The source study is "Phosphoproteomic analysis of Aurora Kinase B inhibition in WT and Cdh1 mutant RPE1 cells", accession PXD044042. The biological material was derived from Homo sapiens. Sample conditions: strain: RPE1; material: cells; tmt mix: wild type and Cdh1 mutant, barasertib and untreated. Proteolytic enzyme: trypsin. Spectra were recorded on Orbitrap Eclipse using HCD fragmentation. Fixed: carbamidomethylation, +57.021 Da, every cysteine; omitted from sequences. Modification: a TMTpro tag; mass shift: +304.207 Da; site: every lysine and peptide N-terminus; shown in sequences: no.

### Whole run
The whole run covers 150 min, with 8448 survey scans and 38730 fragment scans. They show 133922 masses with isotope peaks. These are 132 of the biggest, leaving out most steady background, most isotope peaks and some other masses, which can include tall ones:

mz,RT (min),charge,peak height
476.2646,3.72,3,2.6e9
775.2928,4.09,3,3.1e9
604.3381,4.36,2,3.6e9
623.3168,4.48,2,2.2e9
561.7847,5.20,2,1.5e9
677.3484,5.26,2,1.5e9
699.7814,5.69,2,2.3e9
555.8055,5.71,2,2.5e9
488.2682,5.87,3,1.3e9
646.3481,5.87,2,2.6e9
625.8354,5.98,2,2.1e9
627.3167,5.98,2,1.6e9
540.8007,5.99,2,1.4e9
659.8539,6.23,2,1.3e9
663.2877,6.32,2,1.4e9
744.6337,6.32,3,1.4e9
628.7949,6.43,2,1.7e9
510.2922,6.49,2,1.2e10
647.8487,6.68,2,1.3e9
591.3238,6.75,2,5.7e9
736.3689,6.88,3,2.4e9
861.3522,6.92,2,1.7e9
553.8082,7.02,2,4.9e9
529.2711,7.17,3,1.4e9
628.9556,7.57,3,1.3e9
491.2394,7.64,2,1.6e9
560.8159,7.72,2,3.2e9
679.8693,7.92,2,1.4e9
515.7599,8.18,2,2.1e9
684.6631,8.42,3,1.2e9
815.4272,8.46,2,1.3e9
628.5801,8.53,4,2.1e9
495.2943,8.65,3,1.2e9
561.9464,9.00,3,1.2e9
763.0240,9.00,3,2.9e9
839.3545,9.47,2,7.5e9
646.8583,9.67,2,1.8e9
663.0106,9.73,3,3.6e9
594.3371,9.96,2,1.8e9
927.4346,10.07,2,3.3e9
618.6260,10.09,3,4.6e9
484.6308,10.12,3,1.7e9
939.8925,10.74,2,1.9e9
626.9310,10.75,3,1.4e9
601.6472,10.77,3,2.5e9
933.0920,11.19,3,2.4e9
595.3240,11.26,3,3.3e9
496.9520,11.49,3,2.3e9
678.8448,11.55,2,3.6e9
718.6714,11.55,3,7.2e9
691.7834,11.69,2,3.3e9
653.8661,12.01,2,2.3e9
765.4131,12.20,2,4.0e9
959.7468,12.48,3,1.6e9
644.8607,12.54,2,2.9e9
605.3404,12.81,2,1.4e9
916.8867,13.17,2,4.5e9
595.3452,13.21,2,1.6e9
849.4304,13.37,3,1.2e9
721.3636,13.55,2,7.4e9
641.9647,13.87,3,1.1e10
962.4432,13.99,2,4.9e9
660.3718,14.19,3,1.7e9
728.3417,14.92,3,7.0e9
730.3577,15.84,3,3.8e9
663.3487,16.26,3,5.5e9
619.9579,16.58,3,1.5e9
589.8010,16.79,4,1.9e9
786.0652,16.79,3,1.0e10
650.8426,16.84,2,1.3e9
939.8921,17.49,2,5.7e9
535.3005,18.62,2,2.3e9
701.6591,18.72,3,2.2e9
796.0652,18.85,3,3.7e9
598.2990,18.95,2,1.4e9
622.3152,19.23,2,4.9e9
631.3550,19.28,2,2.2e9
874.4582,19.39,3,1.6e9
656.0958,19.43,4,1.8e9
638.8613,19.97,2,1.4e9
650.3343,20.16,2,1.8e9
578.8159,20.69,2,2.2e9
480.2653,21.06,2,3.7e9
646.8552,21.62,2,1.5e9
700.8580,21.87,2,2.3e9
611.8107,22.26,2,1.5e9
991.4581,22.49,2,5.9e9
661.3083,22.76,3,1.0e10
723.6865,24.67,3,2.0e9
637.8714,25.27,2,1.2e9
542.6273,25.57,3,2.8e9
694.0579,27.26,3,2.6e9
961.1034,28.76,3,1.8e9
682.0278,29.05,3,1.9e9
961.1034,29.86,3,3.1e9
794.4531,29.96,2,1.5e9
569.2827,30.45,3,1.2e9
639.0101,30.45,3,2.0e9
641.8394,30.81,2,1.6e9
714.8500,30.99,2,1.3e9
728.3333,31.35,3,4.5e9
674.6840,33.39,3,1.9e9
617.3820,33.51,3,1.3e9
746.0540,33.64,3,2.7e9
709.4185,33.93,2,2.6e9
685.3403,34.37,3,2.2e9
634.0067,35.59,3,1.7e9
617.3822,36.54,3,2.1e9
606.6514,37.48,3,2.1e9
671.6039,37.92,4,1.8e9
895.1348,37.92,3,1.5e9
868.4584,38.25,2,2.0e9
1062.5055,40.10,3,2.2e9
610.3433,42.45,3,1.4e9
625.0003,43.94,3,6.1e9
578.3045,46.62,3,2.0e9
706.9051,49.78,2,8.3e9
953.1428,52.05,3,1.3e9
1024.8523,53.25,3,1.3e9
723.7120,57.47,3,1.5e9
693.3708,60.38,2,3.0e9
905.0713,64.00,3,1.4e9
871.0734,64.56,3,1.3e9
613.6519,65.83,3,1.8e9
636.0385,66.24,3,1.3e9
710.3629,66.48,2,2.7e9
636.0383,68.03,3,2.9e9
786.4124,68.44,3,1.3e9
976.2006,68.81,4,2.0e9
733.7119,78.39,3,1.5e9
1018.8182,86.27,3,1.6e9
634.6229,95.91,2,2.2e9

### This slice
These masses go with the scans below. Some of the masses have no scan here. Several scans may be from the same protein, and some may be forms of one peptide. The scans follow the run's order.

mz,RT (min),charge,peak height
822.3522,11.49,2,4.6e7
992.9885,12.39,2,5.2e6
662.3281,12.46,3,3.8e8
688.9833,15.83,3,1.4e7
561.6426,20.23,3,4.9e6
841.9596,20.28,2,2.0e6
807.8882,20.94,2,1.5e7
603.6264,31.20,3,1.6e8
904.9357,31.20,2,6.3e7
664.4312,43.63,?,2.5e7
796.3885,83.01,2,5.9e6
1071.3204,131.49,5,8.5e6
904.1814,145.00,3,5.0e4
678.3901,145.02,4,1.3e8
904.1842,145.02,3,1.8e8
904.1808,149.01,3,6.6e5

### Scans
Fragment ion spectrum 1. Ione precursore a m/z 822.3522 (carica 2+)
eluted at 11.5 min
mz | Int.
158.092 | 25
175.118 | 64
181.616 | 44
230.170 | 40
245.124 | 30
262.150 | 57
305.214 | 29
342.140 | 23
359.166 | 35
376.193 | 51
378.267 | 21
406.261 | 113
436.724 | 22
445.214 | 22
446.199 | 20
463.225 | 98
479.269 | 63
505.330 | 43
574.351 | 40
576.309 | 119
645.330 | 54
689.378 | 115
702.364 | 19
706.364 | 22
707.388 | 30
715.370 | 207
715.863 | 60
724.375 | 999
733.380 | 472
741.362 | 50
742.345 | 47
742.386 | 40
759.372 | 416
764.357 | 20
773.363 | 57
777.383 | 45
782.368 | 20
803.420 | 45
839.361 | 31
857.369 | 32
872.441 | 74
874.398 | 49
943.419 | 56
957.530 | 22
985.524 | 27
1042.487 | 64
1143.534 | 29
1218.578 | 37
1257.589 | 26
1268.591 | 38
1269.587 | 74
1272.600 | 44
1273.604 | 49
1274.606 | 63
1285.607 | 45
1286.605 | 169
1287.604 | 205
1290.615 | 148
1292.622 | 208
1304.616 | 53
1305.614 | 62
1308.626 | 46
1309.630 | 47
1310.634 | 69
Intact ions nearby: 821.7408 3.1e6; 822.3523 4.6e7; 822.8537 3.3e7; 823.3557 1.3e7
Assigned peaks:
ion	m/z
y(1)	175.118
y(2)	262.150
y(3)	376.193
y(4)	463.225
y(5)	576.309
b(1)	406.261
b(2)	505.330
y(1)-NH3	158.092
y(2)-NH3	245.124
y(3)-NH3	359.166
y(4)-H2O	445.214
y(4)-NH3	446.199
y(6)-H3PO4	645.330
y(7)-H3PO4	759.372
y(8)-H3PO4	874.398
b(3)-H3PO4	574.351
b(4)-H3PO4	689.378
b(5)-H3PO4	803.420
a(1)	378.267
precursor-H3PO4++	773.363
cleaved tag	305.214
Putative IDs:
1) TVS(ph)DNS(ph)LSNSR (0.99)

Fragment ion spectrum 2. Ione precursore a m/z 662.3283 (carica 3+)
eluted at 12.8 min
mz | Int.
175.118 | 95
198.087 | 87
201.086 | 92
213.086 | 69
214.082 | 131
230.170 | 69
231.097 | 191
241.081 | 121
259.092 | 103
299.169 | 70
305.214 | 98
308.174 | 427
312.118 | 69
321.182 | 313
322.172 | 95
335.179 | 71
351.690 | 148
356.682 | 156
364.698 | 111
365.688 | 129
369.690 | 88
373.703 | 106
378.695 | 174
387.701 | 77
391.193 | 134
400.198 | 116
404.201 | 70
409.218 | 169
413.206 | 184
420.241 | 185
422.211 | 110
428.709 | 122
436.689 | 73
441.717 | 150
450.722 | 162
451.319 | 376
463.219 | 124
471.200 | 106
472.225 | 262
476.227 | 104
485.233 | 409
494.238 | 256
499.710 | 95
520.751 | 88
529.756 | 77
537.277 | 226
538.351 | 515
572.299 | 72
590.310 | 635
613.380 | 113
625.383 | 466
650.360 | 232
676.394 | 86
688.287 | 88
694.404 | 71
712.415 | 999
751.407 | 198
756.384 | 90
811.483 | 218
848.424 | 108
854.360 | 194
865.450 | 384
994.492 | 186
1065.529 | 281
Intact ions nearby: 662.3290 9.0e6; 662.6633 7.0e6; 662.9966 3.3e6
Assigned peaks:
ion	m/z
y(1)	451.319
y(2)	538.351
y(3)	625.383
y(4)	712.415
y(5)	811.483
b(1)	420.241
b(3)	688.287
y(4)-H2O	694.404
b(3)-H3PO4	590.310
b(5)-H2O	854.360
cleaved tag	305.214
Putative IDs:
1) DTS(ph)PSSGSAVSSSK (0.85)
2) DT(ph)SPSSGSAVSSSK (0.15)
Same sequence; the site is what is uncertain.

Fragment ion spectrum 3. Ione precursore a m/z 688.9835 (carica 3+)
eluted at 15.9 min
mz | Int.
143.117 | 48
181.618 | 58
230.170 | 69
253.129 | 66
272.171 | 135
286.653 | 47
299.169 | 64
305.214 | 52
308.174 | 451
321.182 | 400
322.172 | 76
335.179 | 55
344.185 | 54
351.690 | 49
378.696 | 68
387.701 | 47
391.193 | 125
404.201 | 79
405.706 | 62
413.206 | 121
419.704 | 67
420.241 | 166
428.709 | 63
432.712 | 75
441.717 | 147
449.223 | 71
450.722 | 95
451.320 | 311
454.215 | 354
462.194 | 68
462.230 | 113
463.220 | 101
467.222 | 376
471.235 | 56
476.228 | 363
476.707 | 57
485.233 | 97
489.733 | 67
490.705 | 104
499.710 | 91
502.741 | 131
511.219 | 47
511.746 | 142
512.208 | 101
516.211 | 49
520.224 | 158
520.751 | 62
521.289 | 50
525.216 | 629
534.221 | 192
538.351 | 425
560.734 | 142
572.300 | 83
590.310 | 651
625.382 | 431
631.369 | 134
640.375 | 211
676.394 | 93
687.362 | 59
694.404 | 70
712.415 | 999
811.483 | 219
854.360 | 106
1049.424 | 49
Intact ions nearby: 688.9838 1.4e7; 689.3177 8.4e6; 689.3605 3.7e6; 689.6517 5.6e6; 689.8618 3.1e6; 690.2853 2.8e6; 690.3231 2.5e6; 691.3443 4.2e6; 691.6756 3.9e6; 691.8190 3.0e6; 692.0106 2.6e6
Relative to scan 2, this peptide measures about 79.97 Da heavier. Shared peaks include that scan's b(1), y(1), y(2), y(3), y(4) and y(5).
Assigned peaks:
ion	m/z
y(1)	451.320
y(2)	538.351
y(3)	625.382
y(4)	712.415
y(5)	811.483
b(1)	420.241
b(2)	521.289
y(4)-H2O	694.404
b(3)-H3PO4	590.310
b(4)-H3PO4	687.362
b(5)-H2O	854.360
cleaved tag	305.214
Putative IDs:
1) DTS(ph)PSS(ph)GSAVSSSK (0.55)
2) DTS(ph)PS(ph)SGSAVSSSK (0.30)
3) DTS(ph)PSSGS(ph)AVSSSK (0.10)
Same sequence; the site is what is uncertain.

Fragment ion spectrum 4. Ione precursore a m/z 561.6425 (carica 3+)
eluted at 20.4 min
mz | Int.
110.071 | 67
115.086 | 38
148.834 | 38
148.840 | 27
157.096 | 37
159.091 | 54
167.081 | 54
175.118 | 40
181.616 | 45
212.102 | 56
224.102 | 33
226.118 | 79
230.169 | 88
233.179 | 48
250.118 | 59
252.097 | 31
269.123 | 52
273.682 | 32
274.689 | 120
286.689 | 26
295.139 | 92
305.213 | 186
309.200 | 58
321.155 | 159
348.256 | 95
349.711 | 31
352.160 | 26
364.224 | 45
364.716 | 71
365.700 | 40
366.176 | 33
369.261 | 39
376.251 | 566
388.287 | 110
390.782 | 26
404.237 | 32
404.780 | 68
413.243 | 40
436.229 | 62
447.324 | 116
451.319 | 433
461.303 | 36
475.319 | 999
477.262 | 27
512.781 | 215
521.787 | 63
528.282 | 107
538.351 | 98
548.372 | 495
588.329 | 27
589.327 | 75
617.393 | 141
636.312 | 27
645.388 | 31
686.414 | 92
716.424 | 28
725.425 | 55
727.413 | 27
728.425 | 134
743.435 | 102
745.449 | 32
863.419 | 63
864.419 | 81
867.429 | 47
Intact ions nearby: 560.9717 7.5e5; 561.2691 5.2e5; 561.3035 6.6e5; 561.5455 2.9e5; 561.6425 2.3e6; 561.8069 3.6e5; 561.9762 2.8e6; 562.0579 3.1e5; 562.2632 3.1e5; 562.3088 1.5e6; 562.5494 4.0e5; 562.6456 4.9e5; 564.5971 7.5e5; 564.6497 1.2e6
Assigned peaks:
ion	m/z
y(1)	451.319
y(2)	548.372
y(2)++	274.689
b(1)	376.251
b(2)	475.319
b(4)	686.414
b(5)	743.435
y(3)-H3PO4	617.393
y(3)-H3PO4++	309.200
y(4)-H3PO4	745.449
b(5)-H2O	725.425
a(1)	348.256
a(2)	447.324
internal PN	212.102
internal PQ	226.118
internal PNG	269.123
internal PNGP	366.176
cleaved tag	305.213
Putative IDs:
1) AVPNGPQS(ph)PK (0.99)

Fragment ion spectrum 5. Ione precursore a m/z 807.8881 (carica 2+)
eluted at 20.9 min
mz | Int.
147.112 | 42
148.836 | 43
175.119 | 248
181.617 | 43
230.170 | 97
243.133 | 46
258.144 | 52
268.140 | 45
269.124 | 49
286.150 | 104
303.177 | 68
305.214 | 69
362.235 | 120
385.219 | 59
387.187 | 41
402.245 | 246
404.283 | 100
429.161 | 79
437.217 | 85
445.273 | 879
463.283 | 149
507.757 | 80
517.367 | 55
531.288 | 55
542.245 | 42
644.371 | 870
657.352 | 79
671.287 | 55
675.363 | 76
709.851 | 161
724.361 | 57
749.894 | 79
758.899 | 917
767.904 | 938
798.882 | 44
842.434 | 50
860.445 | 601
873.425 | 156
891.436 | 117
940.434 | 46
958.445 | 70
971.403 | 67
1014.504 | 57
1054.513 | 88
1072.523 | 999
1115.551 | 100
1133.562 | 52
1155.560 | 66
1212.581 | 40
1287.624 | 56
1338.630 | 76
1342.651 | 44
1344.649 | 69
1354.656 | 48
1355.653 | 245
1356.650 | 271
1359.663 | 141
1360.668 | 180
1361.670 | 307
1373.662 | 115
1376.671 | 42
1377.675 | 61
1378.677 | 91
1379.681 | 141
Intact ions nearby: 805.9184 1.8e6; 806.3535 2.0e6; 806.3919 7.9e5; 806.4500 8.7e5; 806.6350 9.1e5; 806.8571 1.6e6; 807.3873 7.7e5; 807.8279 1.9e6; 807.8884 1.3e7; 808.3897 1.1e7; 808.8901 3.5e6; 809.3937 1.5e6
Assigned peaks:
ion	m/z
y(1)	175.119
y(2)	303.177
y(3)	402.245
y(4)	531.288
y(5)	644.371
y(7)	860.445
y(9)	1072.523
b(1)	362.235
b(6)	971.403
y(2)-NH3	286.150
y(3)-NH3	385.219
y(7)-H2O	842.434
y(8)-NH3	958.445
y(9)-H2O	1054.513
y(10)-H3PO4	1155.560
b(2)-H3PO4	445.273
b(4)-H3PO4	657.352
b(6)-H3PO4	873.425
b(8)-H3PO4	1115.551
precursor-H3PO4++	758.899
precursor-H2O++	798.882
internal LE	243.133
internal PDTD	429.161
internal PDTDL	542.245
internal PDTDLE	671.287
cleaved tag	305.214
Putative IDs:
1) GT(ph)PDTDLEVQR (0.98)

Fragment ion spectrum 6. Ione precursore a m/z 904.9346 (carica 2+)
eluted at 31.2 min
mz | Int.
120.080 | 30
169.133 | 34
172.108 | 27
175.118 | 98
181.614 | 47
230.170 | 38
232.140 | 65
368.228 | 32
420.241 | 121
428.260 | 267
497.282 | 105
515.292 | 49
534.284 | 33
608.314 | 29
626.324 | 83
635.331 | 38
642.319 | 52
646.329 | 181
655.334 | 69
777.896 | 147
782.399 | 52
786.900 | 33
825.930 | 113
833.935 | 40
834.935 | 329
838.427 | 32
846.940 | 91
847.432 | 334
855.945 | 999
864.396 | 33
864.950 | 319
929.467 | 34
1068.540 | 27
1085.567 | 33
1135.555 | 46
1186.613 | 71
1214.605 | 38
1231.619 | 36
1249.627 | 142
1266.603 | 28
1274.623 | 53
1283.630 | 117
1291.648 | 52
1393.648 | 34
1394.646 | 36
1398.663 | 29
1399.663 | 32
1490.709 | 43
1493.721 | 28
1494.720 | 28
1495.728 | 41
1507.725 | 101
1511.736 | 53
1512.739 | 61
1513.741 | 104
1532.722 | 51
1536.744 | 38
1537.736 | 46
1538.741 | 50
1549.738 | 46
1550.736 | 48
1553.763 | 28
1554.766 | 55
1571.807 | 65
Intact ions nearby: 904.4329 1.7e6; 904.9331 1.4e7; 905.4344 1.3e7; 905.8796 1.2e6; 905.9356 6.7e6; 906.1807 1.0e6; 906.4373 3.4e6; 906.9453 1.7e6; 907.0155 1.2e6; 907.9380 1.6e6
Assigned peaks:
ion	m/z
y(1)	175.118
y(2)	232.140
y(4)	428.260
b(1)	420.241
b(2)	534.284
b(3)	635.331
b(4)	782.399
b(5)	929.467
b(6)	1085.567
b(7)	1214.605
y(5)-H3PO4	497.282
y(6)-H3PO4	626.324
y(11)-H3PO4	1291.648
y(11)-H3PO4++	646.329
b(6)-NH3	1068.540
b(8)-H3PO4	1283.630
b(8)-H3PO4++	642.319
a(7)	1186.613
precursor-H3PO4++	855.945
imm F	120.080
Putative IDs:
1) DNTFFRES(ph)PVGR (0.99)

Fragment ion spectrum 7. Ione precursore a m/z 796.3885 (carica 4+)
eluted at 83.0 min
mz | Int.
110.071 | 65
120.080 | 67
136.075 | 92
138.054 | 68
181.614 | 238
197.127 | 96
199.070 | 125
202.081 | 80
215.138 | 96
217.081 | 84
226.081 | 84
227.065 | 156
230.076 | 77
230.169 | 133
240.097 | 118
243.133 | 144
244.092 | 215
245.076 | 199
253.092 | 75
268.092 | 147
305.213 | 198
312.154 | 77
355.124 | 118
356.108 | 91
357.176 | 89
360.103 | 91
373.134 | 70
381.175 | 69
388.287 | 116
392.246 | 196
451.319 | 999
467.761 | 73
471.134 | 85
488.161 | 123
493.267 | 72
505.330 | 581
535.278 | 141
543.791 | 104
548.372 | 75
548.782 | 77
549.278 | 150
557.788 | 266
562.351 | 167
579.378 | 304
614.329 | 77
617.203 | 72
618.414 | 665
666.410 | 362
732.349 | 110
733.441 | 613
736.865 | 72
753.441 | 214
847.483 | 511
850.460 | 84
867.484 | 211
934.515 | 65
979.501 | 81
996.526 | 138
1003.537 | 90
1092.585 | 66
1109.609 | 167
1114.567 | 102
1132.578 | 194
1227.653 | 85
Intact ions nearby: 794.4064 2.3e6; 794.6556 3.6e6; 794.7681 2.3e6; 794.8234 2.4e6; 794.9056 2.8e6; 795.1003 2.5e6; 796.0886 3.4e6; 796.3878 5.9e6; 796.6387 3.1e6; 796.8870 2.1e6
Assigned peaks:
ion	m/z
y(1)	451.319
y(2)	579.378
y(3)	666.410
y(4)	753.441
y(5)	867.484
y(6)	996.526
y(7)	1109.609
b(1)	392.246
b(2)	505.330
b(3)	618.414
b(4)	733.441
b(5)	847.483
b(6)	934.515
y(2)-NH3	562.351
y(5)-NH3	850.460
y(6)-NH3	979.501
y(7)-NH3	1092.585
b(7)-H3PO4	1003.537
b(8)-H3PO4	1132.578
internal NS	202.081
internal EI-CO	215.138
internal ED-CO	217.081
internal ED-H2O	227.065
internal DN	230.076
internal EI	243.133
internal DQ	244.092
internal ED	245.076
internal EDQ-H2O	355.124
internal DQI	357.176
internal DED	360.103
internal EDQ	373.134
internal DEDQ	488.161
cleaved tag	305.213
Putative IDs:
1) SLIDNSS(ph)EIEDEDQILENSSQK at M+1 (0.98)

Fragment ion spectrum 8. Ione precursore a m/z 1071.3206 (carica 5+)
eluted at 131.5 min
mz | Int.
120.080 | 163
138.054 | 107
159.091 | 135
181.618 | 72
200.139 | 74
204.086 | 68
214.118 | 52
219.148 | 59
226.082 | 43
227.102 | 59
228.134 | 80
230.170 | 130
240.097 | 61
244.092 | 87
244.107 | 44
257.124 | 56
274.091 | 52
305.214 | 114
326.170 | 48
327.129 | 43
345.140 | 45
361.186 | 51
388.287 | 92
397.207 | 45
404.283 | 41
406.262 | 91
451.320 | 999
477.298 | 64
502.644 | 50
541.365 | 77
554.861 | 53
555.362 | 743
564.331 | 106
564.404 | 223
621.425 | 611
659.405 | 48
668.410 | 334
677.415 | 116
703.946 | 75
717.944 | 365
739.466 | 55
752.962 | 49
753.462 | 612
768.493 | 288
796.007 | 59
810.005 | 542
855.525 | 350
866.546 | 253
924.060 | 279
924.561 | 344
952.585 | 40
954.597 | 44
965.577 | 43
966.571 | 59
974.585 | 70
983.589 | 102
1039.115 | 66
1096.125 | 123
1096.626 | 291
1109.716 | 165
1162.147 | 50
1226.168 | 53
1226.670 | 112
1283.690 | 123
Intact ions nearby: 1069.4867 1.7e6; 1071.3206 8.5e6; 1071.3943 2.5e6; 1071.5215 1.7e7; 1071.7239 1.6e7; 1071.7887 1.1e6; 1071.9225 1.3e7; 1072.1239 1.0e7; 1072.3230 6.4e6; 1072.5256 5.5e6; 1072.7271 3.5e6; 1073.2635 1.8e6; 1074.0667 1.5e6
Assigned peaks:
ion	m/z
y(1)	451.320
y(2)	564.404
y(3)	621.425
y(4)	768.493
y(5)	855.525
y(6)	983.589
y(8)	1226.670
y(9)	1283.690
b(1)	406.262
b(2)	477.298
b(3)	564.331
b(4)	677.415
b(5)	1109.716
b(5)++	555.362
b(7)++	668.410
b(8)++	717.944
b(9)++	753.462
b(10)++	810.005
b(11)++	866.546
b(12)++	924.060
b(13)++	974.585
b(15)++	1096.125
b(17)++	1226.168
y(6)-H2O	965.577
b(4)-H2O	659.405
internal NL-CO	200.139
internal VN	214.118
internal PE	227.102
internal NL	228.134
internal QD	244.092
internal GW	244.107
internal QQ	257.124
internal PEV	326.170
internal DTQ-H2O	327.129
internal DTQ	345.140
internal FVN	361.186
internal PEVA	397.207
imm F	120.080
imm W	159.091
cleaved tag	305.214
b(12)++ isotope	924.561
b(15)++ isotope	1096.626
Putative IDs:
1) TASIKPEVALLDTQDMENM(ox)S(ph)DDDGWEFVNLGDQQSFGIK (0.85)
2) TASIKPEVALLDTQDM(ox)ENMS(ph)DDDGWEFVNLGDQQSFGIK (0.15)
Same sequence; the site is what is uncertain.

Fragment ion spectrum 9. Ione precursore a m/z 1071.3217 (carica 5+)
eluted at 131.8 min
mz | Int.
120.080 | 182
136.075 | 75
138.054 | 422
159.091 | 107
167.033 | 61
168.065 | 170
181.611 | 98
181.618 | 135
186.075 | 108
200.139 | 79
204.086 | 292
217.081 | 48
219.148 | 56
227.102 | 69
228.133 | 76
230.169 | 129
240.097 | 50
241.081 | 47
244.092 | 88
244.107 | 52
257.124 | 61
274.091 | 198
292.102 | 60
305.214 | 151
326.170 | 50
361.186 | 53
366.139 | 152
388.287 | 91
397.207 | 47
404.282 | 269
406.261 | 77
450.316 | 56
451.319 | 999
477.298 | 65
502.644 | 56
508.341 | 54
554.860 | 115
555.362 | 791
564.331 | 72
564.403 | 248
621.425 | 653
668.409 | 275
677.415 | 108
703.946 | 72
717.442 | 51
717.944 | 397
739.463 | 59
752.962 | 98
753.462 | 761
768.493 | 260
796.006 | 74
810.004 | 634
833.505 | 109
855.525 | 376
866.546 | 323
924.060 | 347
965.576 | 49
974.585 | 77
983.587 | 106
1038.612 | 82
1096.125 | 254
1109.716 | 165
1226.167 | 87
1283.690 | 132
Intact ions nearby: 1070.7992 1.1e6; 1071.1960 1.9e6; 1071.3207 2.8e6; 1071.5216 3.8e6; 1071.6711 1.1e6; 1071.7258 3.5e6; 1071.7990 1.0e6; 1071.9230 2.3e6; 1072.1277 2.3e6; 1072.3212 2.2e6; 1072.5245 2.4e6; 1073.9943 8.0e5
The same precursor as scan 8 and at about the same time. Recurring here: scan 8's b(17)++, y(1), y(2), y(3), y(4), y(5), y(6) and y(9).
Assigned peaks:
ion	m/z
y(1)	451.319
y(2)	564.403
y(3)	621.425
y(4)	768.493
y(5)	855.525
y(6)	983.587
y(9)	1283.690
b(1)	406.261
b(2)	477.298
b(3)	564.331
b(4)	677.415
b(5)	1109.716
b(5)++	555.362
b(7)++	668.409
b(8)++	717.944
b(9)++	753.462
b(10)++	810.004
b(11)++	866.546
b(12)++	924.060
b(13)++	974.585
b(14)++	1038.612
b(15)++	1096.125
b(17)++	1226.167
y(6)-H2O	965.576
internal NL-CO	200.139
internal DT	217.081
internal PE	227.102
internal NL	228.133
internal QD	244.092
internal GW	244.107
internal QQ	257.124
internal PEV	326.170
internal FVN	361.186
internal PEVA	397.207
imm F	120.080
imm W	159.091
cleaved tag	305.214
Putative IDs:
1) TASIKPEVALLDTQDMENM(ox)S(ph)DDDGWEFVNLGDQQSFGIK (0.85)
2) TASIKPEVALLDTQDM(ox)ENMS(ph)DDDGWEFVNLGDQQSFGIK (0.15)
Same sequence; the site is what is uncertain.

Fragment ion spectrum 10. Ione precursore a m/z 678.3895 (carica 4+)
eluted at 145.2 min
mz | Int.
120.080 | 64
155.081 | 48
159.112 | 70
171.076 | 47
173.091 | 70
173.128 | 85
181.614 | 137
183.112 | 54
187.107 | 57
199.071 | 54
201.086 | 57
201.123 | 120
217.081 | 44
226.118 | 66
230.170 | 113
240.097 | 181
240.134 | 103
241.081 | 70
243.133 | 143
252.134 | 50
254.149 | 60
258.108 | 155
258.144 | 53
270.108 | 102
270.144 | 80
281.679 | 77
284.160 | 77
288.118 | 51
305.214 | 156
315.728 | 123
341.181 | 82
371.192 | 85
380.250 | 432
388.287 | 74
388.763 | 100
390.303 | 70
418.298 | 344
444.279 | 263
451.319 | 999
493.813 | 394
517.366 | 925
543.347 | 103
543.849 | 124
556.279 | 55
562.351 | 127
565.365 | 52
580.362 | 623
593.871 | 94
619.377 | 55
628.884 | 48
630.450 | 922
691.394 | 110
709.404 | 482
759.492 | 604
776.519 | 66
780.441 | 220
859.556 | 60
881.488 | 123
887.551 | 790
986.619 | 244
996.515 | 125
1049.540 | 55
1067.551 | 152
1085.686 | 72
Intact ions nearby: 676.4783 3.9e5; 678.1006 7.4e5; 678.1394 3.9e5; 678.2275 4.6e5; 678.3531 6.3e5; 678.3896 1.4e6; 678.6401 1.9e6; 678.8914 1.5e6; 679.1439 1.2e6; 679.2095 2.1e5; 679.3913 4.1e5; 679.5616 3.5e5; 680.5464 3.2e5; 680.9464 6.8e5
Assigned peaks:
ion	m/z
y(1)	451.319
y(2)	580.362
y(3)	709.404
y(4)	780.441
y(5)	881.488
y(6)	996.515
y(7)	1067.551
b(1)	418.298
b(2)	517.366
b(3)	630.450
b(4)	759.492
b(5)	887.551
b(6)	986.619
b(7)	1085.686
y(2)-H2O	562.351
y(2)-H2O++	281.679
y(3)-H2O	691.394
y(7)-H2O	1049.540
a(1)	390.303
a(5)	859.556
internal TA-H2O	155.081
internal SV-CO	159.112
internal TA	173.091
internal VT-CO	173.128
internal VT-H2O	183.112
internal SV	187.107
internal DT-H2O	199.071
internal AE	201.086
internal VT	201.123
internal DT	217.081
internal EQ-H2O	240.097
internal ASV-H2O	240.134
internal LE	243.133
internal EQ	258.108
internal ASV	258.144
internal ADT-H2O	270.108
internal ADT	288.118
internal LEQ	371.192
cleaved tag	305.214
Putative IDs:
1) LVLEQVVTSIASVADTAEEK (0.99)

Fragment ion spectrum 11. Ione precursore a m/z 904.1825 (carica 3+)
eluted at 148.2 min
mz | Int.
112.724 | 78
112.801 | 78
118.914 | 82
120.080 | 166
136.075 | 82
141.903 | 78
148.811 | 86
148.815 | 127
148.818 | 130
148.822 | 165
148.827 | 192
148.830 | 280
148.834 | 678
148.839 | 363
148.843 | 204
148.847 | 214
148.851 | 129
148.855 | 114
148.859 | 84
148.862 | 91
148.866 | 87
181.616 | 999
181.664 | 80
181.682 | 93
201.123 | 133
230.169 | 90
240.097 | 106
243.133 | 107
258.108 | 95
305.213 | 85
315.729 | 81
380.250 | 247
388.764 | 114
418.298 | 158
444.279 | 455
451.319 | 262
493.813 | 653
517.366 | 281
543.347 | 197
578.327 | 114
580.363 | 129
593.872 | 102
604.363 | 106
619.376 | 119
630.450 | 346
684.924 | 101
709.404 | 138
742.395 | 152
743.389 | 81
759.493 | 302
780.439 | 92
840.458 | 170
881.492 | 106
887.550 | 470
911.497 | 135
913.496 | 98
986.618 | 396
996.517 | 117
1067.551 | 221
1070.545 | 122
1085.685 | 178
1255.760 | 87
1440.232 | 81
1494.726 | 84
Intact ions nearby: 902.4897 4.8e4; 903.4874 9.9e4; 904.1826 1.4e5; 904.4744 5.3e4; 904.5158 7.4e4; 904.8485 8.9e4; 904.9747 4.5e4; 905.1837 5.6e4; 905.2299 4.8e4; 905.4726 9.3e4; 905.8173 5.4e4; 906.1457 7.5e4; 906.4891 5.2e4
The same neutral mass as scan 10, at another charge, but 3 min later. Recurring here: that scan's b(7), y(1), y(2), y(3), y(4), y(5), y(6) and y(7).
Assigned peaks:
ion	m/z
y(1)	451.319
y(2)	580.363
y(3)	709.404
y(4)	780.439
y(5)	881.492
y(6)	996.517
y(7)	1067.551
b(1)	418.298
b(2)	517.366
b(3)	630.450
b(4)	759.493
b(5)	887.550
b(6)	986.618
b(7)	1085.685
b(9)-H2O	1255.760
cleaved tag	305.213
Putative IDs:
1) LVLEQVVTSIASVADTAEEK (0.99)

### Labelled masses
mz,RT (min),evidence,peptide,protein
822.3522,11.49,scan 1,TVS(ph)DNS(ph)LSNSR,FNBP1
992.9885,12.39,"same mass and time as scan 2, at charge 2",DTS(ph)PSSGSAVSSSK (site uncertain),PPHLN1
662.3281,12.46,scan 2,DTS(ph)PSSGSAVSSSK (site uncertain),PPHLN1
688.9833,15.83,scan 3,DTS(ph)PSS(ph)GSAVSSSK (site uncertain),PPHLN1
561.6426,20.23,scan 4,AVPNGPQS(ph)PK,FNBP1
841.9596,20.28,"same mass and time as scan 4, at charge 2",AVPNGPQS(ph)PK,FNBP1
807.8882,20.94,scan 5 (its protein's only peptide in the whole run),GT(ph)PDTDLEVQR,ATXN1L (rests on one peptide)
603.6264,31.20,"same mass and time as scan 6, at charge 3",DNTFFRES(ph)PVGR,PPHLN1
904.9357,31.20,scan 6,DNTFFRES(ph)PVGR,PPHLN1
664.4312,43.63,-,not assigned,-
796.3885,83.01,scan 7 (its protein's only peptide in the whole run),SLIDNSS(ph)EIEDEDQILENSSQK at M+1,FAN1 (rests on one peptide)
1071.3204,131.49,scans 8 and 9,TASIKPEVALLDTQDMENM(ox)S(ph)DDDGWEFVNLGDQQSFGIK (site uncertain),IPO5
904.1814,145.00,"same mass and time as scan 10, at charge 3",LVLEQVVTSIASVADTAEEK,IPO5
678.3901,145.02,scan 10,LVLEQVVTSIASVADTAEEK,IPO5
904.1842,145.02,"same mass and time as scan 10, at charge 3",LVLEQVVTSIASVADTAEEK,IPO5
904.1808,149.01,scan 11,LVLEQVVTSIASVADTAEEK,IPO5

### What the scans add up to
- Scans 1 and 4: 2 peptides of Formin-binding protein 1 (FNBP1, Q96RU3). These scans cover residues 294-304 and 352-361 of its 617 residues.
- Scans 2, 3 and 6: 2 peptides of Periphilin-1 (PPHLN1, Q8NEY8). These scans cover residues 126-137 and 203-216 of its 458 residues.
- Scans 8, 9, 10 and 11: 2 peptides of Importin-5 (IPO5, O00410). These scans cover residues 507-526 and 633-671 of its 1097 residues.